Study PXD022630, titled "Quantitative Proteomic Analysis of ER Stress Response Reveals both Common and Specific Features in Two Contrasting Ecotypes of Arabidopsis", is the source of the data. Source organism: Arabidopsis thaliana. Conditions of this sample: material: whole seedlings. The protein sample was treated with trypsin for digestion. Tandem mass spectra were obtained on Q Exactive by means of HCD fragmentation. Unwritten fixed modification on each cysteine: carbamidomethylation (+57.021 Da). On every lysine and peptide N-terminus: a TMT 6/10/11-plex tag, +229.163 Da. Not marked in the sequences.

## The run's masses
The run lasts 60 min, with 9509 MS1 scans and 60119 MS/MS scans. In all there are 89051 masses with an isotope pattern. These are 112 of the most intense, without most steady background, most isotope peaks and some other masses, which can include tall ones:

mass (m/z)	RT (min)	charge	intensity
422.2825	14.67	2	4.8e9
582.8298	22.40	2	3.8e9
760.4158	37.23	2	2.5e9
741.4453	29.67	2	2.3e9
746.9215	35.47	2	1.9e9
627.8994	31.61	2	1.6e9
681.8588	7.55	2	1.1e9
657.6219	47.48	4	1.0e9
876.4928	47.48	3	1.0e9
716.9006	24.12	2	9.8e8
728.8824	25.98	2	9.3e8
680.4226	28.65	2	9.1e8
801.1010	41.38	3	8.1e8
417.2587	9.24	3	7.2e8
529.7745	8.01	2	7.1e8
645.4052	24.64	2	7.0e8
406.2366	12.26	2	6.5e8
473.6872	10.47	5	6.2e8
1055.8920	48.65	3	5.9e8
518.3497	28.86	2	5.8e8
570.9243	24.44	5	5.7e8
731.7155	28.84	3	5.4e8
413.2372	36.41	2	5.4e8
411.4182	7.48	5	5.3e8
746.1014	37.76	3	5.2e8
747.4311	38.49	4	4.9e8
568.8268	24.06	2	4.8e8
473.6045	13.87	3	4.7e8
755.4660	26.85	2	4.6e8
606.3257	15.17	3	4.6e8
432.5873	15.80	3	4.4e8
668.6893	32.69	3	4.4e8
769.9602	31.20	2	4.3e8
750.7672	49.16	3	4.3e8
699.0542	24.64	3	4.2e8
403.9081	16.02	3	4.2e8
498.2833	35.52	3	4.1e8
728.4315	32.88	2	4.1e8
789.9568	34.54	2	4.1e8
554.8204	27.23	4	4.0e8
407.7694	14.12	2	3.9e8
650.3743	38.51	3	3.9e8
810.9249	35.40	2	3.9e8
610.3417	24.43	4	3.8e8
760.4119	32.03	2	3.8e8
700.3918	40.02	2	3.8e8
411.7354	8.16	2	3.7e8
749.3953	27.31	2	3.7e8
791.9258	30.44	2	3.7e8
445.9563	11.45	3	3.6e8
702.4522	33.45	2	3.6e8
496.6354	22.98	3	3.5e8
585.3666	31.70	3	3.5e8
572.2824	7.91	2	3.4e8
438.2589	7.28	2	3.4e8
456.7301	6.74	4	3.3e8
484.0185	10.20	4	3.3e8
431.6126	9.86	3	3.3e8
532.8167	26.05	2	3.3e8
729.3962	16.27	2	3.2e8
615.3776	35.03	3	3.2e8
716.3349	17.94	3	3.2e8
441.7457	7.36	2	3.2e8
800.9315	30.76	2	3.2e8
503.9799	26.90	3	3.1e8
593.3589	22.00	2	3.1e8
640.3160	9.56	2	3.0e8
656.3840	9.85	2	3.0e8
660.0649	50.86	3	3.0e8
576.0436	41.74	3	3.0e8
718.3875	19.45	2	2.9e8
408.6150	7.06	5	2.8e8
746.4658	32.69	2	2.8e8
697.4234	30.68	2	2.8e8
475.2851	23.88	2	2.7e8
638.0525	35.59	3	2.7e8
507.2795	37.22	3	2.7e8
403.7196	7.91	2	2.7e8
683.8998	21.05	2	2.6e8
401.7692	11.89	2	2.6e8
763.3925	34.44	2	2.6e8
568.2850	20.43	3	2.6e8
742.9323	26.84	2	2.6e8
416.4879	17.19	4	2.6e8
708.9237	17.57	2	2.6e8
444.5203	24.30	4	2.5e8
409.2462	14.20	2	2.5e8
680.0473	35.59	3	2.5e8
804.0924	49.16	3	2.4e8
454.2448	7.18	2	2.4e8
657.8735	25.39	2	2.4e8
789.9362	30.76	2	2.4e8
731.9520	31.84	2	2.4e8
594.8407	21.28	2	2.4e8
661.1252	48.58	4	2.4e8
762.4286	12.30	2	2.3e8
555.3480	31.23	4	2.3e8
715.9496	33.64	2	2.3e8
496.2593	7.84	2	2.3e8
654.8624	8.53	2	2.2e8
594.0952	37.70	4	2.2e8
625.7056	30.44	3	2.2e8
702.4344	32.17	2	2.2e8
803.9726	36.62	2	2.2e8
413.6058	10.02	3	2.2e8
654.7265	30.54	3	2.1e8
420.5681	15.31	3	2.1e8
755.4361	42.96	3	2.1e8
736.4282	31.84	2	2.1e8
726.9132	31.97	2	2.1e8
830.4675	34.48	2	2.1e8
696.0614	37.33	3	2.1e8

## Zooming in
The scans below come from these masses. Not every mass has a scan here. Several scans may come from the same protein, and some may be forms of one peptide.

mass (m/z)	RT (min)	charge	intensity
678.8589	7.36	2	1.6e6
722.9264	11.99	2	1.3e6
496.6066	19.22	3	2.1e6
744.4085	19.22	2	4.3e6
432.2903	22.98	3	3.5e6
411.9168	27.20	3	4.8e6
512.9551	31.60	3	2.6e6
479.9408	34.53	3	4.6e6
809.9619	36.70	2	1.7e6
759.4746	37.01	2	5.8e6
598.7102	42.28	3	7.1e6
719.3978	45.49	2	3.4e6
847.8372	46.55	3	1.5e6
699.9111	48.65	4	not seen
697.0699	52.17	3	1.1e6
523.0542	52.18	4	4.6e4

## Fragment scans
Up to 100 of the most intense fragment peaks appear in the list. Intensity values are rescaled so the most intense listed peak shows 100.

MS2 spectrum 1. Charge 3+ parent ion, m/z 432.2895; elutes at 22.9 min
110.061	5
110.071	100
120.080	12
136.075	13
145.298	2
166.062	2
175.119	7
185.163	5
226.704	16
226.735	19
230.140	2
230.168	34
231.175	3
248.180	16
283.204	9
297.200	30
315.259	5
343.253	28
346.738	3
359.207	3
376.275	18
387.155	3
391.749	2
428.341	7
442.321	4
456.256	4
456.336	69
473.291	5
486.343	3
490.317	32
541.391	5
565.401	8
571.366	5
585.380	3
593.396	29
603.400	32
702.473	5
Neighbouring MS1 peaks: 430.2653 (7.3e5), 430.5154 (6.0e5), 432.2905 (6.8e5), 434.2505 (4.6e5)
Fragment annotation: 376.275 y1 +K, 490.317 y2 +N, 603.400 y3 +L, 702.473 y4 +V, 343.253 b1 +L, 456.336 b2 +I, 593.396 b3 +H, 297.200 b3++, 346.738 b4++ +V, 473.291 y2-NH3, 315.259 a1, 428.341 a2, 565.401 a3, 110.071 imm. H, 230.168 cleaved tag, 231.175 cleaved tag isotope
Shortlist:
* LIHVLNK: 99%
Source protein: 5'-nucleotidase (At2g38680, F4ITW1)

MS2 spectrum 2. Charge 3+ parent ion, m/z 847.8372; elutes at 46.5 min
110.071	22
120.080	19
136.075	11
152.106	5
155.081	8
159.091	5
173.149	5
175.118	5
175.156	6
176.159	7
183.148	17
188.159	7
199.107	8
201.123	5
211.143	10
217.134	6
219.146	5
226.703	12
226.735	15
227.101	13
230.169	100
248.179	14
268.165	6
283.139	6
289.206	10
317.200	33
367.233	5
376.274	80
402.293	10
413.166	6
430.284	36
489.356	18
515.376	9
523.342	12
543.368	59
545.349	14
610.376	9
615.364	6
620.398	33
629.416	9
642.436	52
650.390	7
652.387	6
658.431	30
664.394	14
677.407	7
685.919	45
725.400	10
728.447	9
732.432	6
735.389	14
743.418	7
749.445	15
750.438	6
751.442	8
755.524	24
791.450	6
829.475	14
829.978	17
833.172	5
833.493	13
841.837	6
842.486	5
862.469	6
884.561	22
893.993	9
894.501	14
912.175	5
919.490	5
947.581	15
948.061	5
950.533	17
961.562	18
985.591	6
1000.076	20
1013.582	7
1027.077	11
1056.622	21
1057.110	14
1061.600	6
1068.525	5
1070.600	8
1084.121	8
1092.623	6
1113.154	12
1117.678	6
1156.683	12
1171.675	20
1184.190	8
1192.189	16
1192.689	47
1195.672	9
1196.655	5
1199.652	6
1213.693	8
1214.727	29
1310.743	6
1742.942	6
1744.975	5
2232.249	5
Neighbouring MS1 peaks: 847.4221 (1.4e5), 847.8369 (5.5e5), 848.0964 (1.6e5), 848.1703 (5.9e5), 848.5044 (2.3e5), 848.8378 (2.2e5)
Fragment annotation: 376.274 y1 +K, 489.356 y2 +I, 620.398 y3 +M, 749.445 y4 +E, 947.581 y6 +VV, 1117.678 y8 +GL, 1214.727 y9 +P, 685.919 y10++ +R, 743.418 y11++ +D, 829.475 y13++ +TA, 893.993 y14++ +E, 950.533 y15++ +I, 1000.076 y16++ +V, 1113.154 y18++ +LL, 317.200 b1 +S, 430.284 b2 +L, 543.368 b3 +L, 642.436 b4 +V, 755.524 b5 +I, 884.561 b6 +E, 985.591 b7 +T, 1171.675 b9 +AD, 664.394 b10++ +R, 961.562 b16++, 1027.077 b17++ +M, 677.407 y10-NH3++, 1310.743 b10-NH3, 289.206 a1, 402.293 a2, 515.376 a3, 841.837 prec-H2O+++, 155.081 PG internal, 268.165 PGL internal, 367.233 PGLV internal, 230.169 cleaved tag, 750.438 y4 isotope, 829.978 y13++ isotope, 894.501 y14++ isotope
Shortlist:
* SLLVIETADRPGLVVEMIK: 99%
Source protein: ACT domain-containing protein ACR12 (ACR12, Q9LZ23)

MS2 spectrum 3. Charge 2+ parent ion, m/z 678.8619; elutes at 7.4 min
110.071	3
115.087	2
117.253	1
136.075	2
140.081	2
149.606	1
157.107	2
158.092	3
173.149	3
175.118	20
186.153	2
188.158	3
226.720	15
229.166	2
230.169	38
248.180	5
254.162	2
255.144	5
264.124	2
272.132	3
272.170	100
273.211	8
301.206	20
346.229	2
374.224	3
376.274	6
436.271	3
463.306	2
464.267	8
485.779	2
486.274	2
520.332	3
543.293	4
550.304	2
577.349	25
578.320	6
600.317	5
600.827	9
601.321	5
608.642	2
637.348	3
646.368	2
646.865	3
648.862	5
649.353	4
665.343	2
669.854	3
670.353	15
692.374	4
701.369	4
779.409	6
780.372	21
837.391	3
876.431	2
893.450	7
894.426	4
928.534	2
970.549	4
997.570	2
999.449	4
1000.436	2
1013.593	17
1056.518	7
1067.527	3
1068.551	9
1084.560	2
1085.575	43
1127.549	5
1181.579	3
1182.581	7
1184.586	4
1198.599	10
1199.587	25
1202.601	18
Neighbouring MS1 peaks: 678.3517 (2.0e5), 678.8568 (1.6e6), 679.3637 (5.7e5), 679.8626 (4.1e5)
Fragment annotation: 376.274 y1 +K, 463.306 y2 +S, 520.332 y3 +G, 577.349 y4 +G, 692.374 y5 +D, 779.409 y6 +S, 893.450 y7 +N, 1056.518 y8 +Y, 301.206 b1 +A, 464.267 b2 +Y, 578.320 b3 +N, 665.343 b4 +S, 780.372 b5 +D, 837.391 b6 +G, 273.211 a1, 436.271 a2, 637.348 a4, 669.854 prec-H2O++, 670.353 prec-NH3++, 136.075 imm. Y, 230.169 cleaved tag
Shortlist:
* AYNSDGGSK: 99%
Source protein: T10O24.12 (Q9XIK2)

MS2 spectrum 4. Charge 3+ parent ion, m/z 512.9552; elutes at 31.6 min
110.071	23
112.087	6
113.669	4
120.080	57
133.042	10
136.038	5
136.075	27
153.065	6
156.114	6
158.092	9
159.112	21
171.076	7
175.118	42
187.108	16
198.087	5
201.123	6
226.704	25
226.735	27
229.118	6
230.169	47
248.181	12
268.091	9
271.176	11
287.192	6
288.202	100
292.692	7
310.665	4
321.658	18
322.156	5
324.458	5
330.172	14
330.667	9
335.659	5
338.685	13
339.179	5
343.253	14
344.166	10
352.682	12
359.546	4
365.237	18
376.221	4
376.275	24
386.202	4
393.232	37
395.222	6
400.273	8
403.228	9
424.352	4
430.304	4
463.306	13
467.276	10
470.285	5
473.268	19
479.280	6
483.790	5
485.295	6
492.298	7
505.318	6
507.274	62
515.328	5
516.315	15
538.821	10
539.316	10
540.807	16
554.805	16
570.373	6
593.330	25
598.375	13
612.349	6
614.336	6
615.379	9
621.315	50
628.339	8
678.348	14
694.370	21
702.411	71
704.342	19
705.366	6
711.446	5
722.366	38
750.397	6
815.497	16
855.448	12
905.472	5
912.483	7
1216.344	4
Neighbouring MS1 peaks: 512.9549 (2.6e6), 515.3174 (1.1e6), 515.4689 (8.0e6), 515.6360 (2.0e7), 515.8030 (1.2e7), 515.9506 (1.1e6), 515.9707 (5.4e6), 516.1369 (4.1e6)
Fragment annotation: 175.118 y1 +R, 288.202 y2 +L, 403.228 y3 +D, 516.315 y4 +L, 615.379 y5 +V, 702.411 y6 +S, 815.497 y7 +I, 393.232 b1 +Y, 507.274 b2 +N, 621.315 b3 +N, 722.366 b4 +T, 158.092 y1-NH3, 271.176 y2-NH3, 386.202 y3-NH3, 365.237 a1, 479.280 a2, 694.370 a4, 159.112 SV-CO internal, 187.108 SV internal, 201.123 IS internal, 229.118 LD internal, 112.087 imm. R-NH3, 136.075 imm. Y, 230.169 cleaved tag
Shortlist:
* YNNTISVLDLR: 99%
Source protein: T10O24.12 (Q9XIK2)

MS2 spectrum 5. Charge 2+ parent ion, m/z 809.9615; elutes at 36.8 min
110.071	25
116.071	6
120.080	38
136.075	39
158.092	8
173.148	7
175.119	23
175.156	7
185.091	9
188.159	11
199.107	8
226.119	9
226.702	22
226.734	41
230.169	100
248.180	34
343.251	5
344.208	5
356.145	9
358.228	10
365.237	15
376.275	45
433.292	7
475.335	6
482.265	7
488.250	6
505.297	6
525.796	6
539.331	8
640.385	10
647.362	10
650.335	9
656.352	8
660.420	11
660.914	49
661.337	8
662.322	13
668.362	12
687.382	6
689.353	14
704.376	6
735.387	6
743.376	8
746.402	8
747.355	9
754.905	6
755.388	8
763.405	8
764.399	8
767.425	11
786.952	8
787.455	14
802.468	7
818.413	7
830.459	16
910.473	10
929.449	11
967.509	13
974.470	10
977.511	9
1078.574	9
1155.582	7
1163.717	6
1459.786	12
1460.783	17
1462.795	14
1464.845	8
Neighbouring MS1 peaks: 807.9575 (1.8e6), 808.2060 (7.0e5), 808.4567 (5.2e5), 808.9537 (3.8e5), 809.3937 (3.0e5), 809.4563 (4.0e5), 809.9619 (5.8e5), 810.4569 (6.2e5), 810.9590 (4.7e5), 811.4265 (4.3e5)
Fragment annotation: 376.275 y1 +K, 358.228 b2 +GA, 505.297 b3 +F, 668.362 b4 +Y, 767.425 b5 +V, 967.509 b7 +AE, 120.080 imm. F, 136.075 imm. Y, 230.169 cleaved tag
Shortlist:
* GAFYVAEYIK: 90%
Source protein: T10O24.12 (Q9XIK2)

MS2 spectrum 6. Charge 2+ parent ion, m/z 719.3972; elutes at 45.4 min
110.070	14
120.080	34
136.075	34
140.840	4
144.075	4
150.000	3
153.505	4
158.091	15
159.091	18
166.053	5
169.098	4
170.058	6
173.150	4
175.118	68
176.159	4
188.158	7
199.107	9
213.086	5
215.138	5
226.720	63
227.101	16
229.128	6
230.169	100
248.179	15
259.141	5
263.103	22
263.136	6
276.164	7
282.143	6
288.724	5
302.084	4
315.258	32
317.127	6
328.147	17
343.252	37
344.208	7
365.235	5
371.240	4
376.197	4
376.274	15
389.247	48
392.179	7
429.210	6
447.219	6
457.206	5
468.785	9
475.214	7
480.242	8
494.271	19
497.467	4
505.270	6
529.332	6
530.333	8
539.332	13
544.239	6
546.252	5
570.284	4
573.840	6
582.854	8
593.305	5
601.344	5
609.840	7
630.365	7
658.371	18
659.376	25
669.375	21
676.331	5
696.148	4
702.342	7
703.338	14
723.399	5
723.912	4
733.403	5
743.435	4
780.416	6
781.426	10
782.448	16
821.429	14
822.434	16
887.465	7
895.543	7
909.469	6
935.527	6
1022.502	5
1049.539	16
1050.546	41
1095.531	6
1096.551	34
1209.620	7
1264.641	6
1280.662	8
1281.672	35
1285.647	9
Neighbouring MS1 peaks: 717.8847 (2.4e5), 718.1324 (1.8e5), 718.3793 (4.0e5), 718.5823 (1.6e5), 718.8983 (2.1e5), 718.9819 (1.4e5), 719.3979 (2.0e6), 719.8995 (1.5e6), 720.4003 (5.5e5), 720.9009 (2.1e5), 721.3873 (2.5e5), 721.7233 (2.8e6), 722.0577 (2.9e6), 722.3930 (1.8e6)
Fragment annotation: 175.118 y1 +R, 276.164 y2 +T, 389.247 y3 +L, 780.416 y6 +YLD, 909.469 y7 +E, 1095.531 y8 +W, 343.252 b1 +I, 529.332 b2 +W, 658.371 b3 +E, 821.429 b4 +Y, 1049.539 b6 +LD, 158.091 y1-NH3, 259.141 y2-NH3, 371.240 y3-H2O, 315.258 a1, 630.365 a3, 392.179 YLD internal, 136.075 imm. Y, 159.091 imm. W, 230.169 cleaved tag
Shortlist:
* IWEYLDLTR: 99%
Source protein: Developmentally-regulated G-protein 3 (DRG3, Q9SVA6)

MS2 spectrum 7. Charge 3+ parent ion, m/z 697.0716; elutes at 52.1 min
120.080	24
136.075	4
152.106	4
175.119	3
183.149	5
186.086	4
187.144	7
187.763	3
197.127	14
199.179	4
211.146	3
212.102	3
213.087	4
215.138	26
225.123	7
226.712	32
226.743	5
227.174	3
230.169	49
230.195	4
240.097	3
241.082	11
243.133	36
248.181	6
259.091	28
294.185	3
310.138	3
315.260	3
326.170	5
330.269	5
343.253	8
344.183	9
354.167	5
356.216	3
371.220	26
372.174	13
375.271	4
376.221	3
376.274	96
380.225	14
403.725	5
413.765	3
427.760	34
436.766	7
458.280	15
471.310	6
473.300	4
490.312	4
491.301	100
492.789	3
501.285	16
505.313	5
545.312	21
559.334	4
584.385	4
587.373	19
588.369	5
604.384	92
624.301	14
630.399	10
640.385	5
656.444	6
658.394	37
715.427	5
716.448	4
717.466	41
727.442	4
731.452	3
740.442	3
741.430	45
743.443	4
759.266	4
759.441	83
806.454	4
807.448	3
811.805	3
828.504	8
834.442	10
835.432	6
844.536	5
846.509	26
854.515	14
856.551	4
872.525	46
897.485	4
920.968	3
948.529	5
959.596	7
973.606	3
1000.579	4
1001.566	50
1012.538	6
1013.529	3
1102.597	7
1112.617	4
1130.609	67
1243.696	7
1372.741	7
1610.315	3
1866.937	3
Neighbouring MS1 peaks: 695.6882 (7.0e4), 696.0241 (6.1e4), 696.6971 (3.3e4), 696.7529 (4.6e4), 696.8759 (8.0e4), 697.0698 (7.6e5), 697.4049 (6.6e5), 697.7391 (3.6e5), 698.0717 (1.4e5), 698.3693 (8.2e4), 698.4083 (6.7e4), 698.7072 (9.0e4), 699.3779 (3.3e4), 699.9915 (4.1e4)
Fragment annotation: 376.274 y1 +K, 491.301 y2 +D, 604.384 y3 +L, 717.466 y4 +I, 846.509 y5 +E, 959.596 y6 +L, 343.253 b1 +I, 458.280 b2 +D, 545.312 b3 +S, 658.394 b4 +I, 759.441 b5 +T, 872.525 b6 +L, 1001.566 b7 +E, 1130.609 b8 +E, 1243.696 b9 +L, 1372.741 b10 +E, 294.185 y3-NH3++, 828.504 y5-H2O, 640.385 b4-H2O, 741.430 b5-H2O, 854.515 b6-H2O, 315.260 a1, 630.399 a4, 731.452 a5, 844.536 a6, 187.144 IT-CO internal, 197.127 IT-H2O internal, 199.179 IL-CO internal, 215.138 IT internal, 225.123 LE-H2O internal, 227.174 IL internal, 241.082 EE-H2O internal, 243.133 LE internal, 259.091 EE internal, 326.170 TLE-H2O internal, 344.183 TLE internal, 354.167 LEE-H2O internal, 356.216 LEI internal, 372.174 LEE internal, 230.169 cleaved tag
Shortlist:
* IDSITLEELEILDK: 99%
Source protein: Developmentally-regulated G-protein 3 (DRG3, Q9SVA6)

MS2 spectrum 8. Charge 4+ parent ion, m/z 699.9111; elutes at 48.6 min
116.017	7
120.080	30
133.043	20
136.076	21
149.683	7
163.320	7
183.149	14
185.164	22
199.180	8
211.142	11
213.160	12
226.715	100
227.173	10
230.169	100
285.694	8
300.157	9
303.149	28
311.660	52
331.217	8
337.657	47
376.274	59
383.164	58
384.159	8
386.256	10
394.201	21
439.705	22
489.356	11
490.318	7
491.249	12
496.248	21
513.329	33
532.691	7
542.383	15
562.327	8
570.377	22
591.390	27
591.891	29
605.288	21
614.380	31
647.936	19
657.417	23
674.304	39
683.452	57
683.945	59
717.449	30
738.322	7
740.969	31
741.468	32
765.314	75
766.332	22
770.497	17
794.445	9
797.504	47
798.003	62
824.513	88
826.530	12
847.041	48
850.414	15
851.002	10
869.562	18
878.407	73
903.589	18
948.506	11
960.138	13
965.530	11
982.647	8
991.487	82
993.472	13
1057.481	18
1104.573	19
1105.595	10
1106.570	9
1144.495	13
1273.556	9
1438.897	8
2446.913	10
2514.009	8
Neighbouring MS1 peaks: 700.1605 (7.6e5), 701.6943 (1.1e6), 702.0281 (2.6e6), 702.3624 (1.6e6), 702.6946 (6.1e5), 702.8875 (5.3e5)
Fragment annotation: 376.274 y1 +K, 513.329 y2 +H, 614.380 y3 +T, 824.513 y5 +PI, 591.390 y6++ +K, 647.936 y7++ +I, 683.452 y8++ +A, 740.969 y9++ +D, 797.504 y10++ +L, 847.041 y11++ +V, 903.589 y12++ +I, 960.138 y13++ +L, 331.217 b1 +T, 491.249 b2 +C, 605.288 b3 +N, 765.314 b4 +C, 878.407 b5 +I, 991.487 b6 +L, 1104.573 b7 +I, 850.414 a5, 300.157 LDA internal, 542.383 AIK internal, 657.417 DAIK internal, 133.043 imm. C(cam), 230.169 cleaved tag, 591.891 y6++ isotope, 683.945 y8++ isotope, 741.468 y9++ isotope, 798.003 y10++ isotope
Shortlist:
* TCNCILIVLDAIKPITHK: 99%
Source protein: Developmentally-regulated G-protein 3 (DRG3, Q9SVA6)

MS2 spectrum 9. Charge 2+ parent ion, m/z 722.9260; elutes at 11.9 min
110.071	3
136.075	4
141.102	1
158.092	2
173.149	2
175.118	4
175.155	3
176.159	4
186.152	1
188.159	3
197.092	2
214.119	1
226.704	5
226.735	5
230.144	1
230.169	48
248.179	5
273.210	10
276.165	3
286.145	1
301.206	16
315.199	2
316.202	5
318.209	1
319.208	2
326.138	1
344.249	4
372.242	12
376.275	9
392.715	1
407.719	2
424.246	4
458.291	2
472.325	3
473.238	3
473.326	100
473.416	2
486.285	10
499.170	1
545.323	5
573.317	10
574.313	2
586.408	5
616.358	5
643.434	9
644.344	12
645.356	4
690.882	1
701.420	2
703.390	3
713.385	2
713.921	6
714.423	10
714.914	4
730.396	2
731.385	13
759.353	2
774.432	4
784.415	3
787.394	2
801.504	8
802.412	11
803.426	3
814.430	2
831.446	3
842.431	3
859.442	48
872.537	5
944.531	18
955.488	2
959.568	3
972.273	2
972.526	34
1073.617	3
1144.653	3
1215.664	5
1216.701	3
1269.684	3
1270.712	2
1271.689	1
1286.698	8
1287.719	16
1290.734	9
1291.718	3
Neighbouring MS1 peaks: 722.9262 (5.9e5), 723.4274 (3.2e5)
Fragment annotation: 376.275 y1 +K, 473.326 y2 +P, 586.408 y3 +I, 643.434 y4 +G, 801.504 y6 +SA, 872.537 y7 +A, 959.568 y8 +S, 1073.617 y9 +N, 1144.653 y10 +A, 301.206 b1 +A, 372.242 b2 +A, 486.285 b3 +N, 573.317 b4 +S, 731.385 b6 +AS, 859.442 b8 +AG, 972.526 b9 +I, 784.415 b7-H2O, 273.210 a1, 344.249 a2, 458.291 a3, 545.323 a4, 703.390 a6, 831.446 a8, 944.531 a9, 713.921 prec-H2O++, 230.169 cleaved tag, 574.313 b4 isotope, 714.423 prec-H2O++ isotope, 714.914 prec-H2O++ 2nd isotope
Shortlist:
* AANSASAGIPK: 99%
Source protein: YTH domain-containing protein ECT4 (ECT4, A0A1P8AS03)

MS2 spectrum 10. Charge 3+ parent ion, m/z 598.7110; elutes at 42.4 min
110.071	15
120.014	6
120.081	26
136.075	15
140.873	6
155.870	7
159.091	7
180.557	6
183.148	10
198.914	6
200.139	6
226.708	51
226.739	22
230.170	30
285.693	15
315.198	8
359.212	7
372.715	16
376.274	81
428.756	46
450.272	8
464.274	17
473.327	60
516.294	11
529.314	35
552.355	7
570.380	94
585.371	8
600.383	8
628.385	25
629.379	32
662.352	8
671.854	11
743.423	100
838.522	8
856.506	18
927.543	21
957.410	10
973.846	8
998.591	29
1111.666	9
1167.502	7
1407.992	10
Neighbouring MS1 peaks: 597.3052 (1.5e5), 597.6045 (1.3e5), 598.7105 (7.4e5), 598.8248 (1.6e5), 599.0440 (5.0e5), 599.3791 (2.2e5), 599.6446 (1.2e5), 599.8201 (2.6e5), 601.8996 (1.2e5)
Fragment annotation: 376.274 y1 +K, 473.327 y2 +P, 570.380 y3 +P, 285.693 y3++, 516.294 b3 +AQS, 629.379 b4 +I, 743.423 b5 +N, 856.506 b6 +I, 927.543 b7 +A, 1111.666 b9 +AL, 230.170 cleaved tag
Shortlist:
* AQSINIAALIPPK: 99%
Source protein: Pentatricopeptide repeat-containing protein At3g49240, mitochondrial (EMB1796, Q9M3A8)

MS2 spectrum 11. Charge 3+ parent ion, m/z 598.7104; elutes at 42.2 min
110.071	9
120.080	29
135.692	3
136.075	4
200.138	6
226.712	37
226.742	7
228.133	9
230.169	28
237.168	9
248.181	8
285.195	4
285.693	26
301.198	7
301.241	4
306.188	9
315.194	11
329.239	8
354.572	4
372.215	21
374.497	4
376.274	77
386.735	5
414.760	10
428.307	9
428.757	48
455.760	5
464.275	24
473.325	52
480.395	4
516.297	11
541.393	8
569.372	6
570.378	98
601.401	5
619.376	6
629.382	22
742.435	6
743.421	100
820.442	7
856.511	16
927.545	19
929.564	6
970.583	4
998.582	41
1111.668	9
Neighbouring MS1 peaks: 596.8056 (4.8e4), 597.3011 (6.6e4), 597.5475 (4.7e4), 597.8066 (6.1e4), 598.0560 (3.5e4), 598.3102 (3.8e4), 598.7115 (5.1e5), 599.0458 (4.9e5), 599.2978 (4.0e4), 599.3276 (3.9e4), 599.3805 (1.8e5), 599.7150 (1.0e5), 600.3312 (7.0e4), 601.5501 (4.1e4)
The same precursor as scan 10 and at about the same time. The peaks in common include that scan's b5, b6, b7, b9, y1, y2, y3 and y3++.
Fragment annotation: 376.274 y1 +K, 473.325 y2 +P, 237.168 y2++, 570.378 y3 +P, 285.693 y3++, 516.297 b3 +AQS, 629.382 b4 +I, 743.421 b5 +N, 856.511 b6 +I, 927.545 b7 +A, 998.582 b8 +A, 1111.668 b9 +L, 970.583 a8, 200.138 IN-CO internal, 228.133 IN internal, 230.169 cleaved tag
Shortlist:
* AQSINIAALIPPK: 99%
Source protein: Pentatricopeptide repeat-containing protein At3g49240, mitochondrial (EMB1796, Q9M3A8)

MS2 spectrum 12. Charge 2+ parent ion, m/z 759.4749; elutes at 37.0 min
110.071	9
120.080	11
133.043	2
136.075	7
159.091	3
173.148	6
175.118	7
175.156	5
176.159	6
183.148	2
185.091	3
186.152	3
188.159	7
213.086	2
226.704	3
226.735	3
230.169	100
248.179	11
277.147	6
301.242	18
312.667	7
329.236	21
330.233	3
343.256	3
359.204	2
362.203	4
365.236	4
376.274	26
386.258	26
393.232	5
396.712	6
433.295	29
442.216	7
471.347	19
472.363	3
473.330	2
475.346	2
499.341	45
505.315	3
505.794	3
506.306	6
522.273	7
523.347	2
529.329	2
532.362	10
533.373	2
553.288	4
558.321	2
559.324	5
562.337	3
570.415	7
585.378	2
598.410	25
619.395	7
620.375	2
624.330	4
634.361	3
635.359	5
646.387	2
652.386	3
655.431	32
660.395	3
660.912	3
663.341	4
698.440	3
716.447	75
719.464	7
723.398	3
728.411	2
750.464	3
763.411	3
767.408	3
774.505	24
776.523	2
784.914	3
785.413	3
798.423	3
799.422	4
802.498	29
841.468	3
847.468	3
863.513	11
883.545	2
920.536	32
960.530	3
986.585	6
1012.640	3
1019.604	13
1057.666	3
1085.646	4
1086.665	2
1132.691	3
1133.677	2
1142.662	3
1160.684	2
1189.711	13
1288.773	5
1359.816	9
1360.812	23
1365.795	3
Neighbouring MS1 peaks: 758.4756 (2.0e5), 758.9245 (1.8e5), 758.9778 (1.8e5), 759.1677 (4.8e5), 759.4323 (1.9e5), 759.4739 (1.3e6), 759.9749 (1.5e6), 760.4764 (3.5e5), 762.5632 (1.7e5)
Fragment annotation: 376.274 y1 +K, 433.295 y2 +G, 532.362 y3 +V, 619.395 y4 +S, 716.447 y5 +P, 863.513 y6 +F, 920.536 y7 +G, 1019.604 y8 +V, 1132.691 y9 +L, 1189.711 y10 +G, 329.236 b1 +V, 386.258 b2 +G, 499.341 b3 +L, 598.410 b4 +V, 655.431 b5 +G, 802.498 b6 +F, 986.585 b8 +PS, 1085.646 b9 +V, 1142.662 b10 +G, 698.440 y5-H2O, 301.242 a1, 471.347 a3, 570.415 a4, 774.505 a6, 1057.666 a9, 750.464 prec-H2O++, 185.091 PS internal, 120.080 imm. F, 230.169 cleaved tag, 533.373 y3 isotope, 1086.665 b9 isotope, 1133.677 y9 isotope
Shortlist:
* VGLVGFPSVGK: 99%
Source protein: Developmentally-regulated G-protein 3 (DRG3, Q9SVA6)

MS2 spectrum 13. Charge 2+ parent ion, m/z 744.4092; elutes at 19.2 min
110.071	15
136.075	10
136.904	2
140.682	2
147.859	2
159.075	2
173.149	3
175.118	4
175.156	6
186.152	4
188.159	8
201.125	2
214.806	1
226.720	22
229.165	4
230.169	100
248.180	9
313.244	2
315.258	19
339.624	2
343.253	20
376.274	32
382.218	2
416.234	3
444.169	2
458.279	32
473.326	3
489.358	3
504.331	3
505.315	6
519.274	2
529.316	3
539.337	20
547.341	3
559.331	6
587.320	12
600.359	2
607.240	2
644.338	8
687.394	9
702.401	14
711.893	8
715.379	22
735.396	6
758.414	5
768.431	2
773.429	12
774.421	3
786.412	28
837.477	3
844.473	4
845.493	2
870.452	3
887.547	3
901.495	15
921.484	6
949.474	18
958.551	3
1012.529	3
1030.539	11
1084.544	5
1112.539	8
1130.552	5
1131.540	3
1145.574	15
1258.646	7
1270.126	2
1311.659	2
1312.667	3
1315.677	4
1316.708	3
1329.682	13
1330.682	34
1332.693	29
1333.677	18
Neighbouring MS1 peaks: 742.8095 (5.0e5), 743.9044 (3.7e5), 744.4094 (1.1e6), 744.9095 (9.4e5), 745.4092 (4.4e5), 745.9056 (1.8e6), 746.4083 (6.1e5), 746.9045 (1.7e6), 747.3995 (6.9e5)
Fragment annotation: 376.274 y1 +K, 539.337 y2 +Y, 702.401 y3 +Y, 773.429 y4 +A, 844.473 y5 +A, 901.495 y6 +G, 1030.539 y7 +E, 1145.574 y8 +D, 343.253 b1 +I, 458.279 b2 +D, 587.320 b3 +E, 644.338 b4 +G, 715.379 b5 +A, 786.412 b6 +A, 949.474 b7 +Y, 1112.539 b8 +Y, 1012.529 y7-H2O, 315.258 a1, 559.331 a3, 687.394 a5, 758.414 a6, 921.484 a7, 1084.544 a8, 735.396 prec-H2O++, 136.075 imm. Y, 230.169 cleaved tag, 774.421 y4 isotope
Shortlist:
* IDEGAAYYK: 99%
Source protein: Pentatricopeptide repeat-containing protein At3g49240, mitochondrial (EMB1796, Q9M3A8)

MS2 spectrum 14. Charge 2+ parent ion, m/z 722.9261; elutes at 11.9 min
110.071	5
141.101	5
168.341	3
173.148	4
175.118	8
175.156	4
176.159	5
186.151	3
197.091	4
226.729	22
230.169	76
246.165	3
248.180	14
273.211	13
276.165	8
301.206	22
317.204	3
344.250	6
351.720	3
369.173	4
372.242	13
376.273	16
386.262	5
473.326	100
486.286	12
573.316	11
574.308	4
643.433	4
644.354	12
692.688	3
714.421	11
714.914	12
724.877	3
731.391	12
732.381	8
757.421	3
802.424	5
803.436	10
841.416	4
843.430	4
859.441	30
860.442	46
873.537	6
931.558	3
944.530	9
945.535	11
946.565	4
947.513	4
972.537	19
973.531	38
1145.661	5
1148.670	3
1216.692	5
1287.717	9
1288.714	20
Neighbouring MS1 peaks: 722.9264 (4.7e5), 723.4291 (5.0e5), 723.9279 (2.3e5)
The same precursor as scan 9 and at about the same time. The peaks in common include that scan's b3, b4, b6, b8, b9, y1, y2 and y4.
Fragment annotation: 376.273 y1 +K, 473.326 y2 +P, 643.433 y4 +GI, 301.206 b1 +A, 372.242 b2 +A, 486.286 b3 +N, 573.316 b4 +S, 644.354 b5 +A, 731.391 b6 +S, 802.424 b7 +A, 859.441 b8 +G, 972.537 b9 +I, 273.211 a1, 344.250 a2, 944.530 a9, 714.421 prec-NH3++, 230.169 cleaved tag, 714.914 prec-NH3++ isotope
Shortlist:
* AANSASAGIPK: 99%
Source protein: YTH domain-containing protein ECT4 (ECT4, A0A1P8AS03)

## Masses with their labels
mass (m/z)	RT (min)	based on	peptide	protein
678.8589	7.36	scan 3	AYNSDGGSK	T10O24.12 (Q9XIK2)
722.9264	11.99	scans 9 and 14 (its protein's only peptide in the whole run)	AANSASAGIPK	ECT4 (rests on one peptide)
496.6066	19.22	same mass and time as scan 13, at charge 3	IDEGAAYYK	EMB1796
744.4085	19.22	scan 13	IDEGAAYYK	EMB1796
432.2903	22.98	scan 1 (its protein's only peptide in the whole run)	LIHVLNK	5'-nucleotidase (F4ITW1) (rests on one peptide)
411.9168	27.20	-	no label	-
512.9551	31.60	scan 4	YNNTISVLDLR	T10O24.12 (Q9XIK2)
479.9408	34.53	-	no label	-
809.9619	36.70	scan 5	GAFYVAEYIK	T10O24.12 (Q9XIK2)
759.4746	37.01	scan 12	VGLVGFPSVGK	DRG3
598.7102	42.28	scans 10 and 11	AQSINIAALIPPK	EMB1796
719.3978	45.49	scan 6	IWEYLDLTR	DRG3
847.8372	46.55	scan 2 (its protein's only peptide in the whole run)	SLLVIETADRPGLVVEMIK	ACR12 (rests on one peptide)
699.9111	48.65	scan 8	TCNCILIVLDAIKPITHK	DRG3
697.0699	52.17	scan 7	IDSITLEELEILDK	DRG3
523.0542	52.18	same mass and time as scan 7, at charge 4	IDSITLEELEILDK	DRG3

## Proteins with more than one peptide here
- Scans 3, 4 and 5: 3 peptides of T10O24.12 (Q9XIK2). These scans cover residues 43-51, 387-396 and 581-591 of its 681 residues.
- Scans 6, 7, 8 and 12: 4 peptides of Developmentally-regulated G-protein 3 (DRG3, Q9SVA6). These scans cover residues 68-78, 142-159, 251-264 and 286-294 of its 369 residues.
- Scans 10, 11 and 13: 2 peptides of Pentatricopeptide repeat-containing protein At3g49240, mitochondrial (EMB1796, Q9M3A8). These scans cover residues 436-444 and 572-584 of its 629 residues.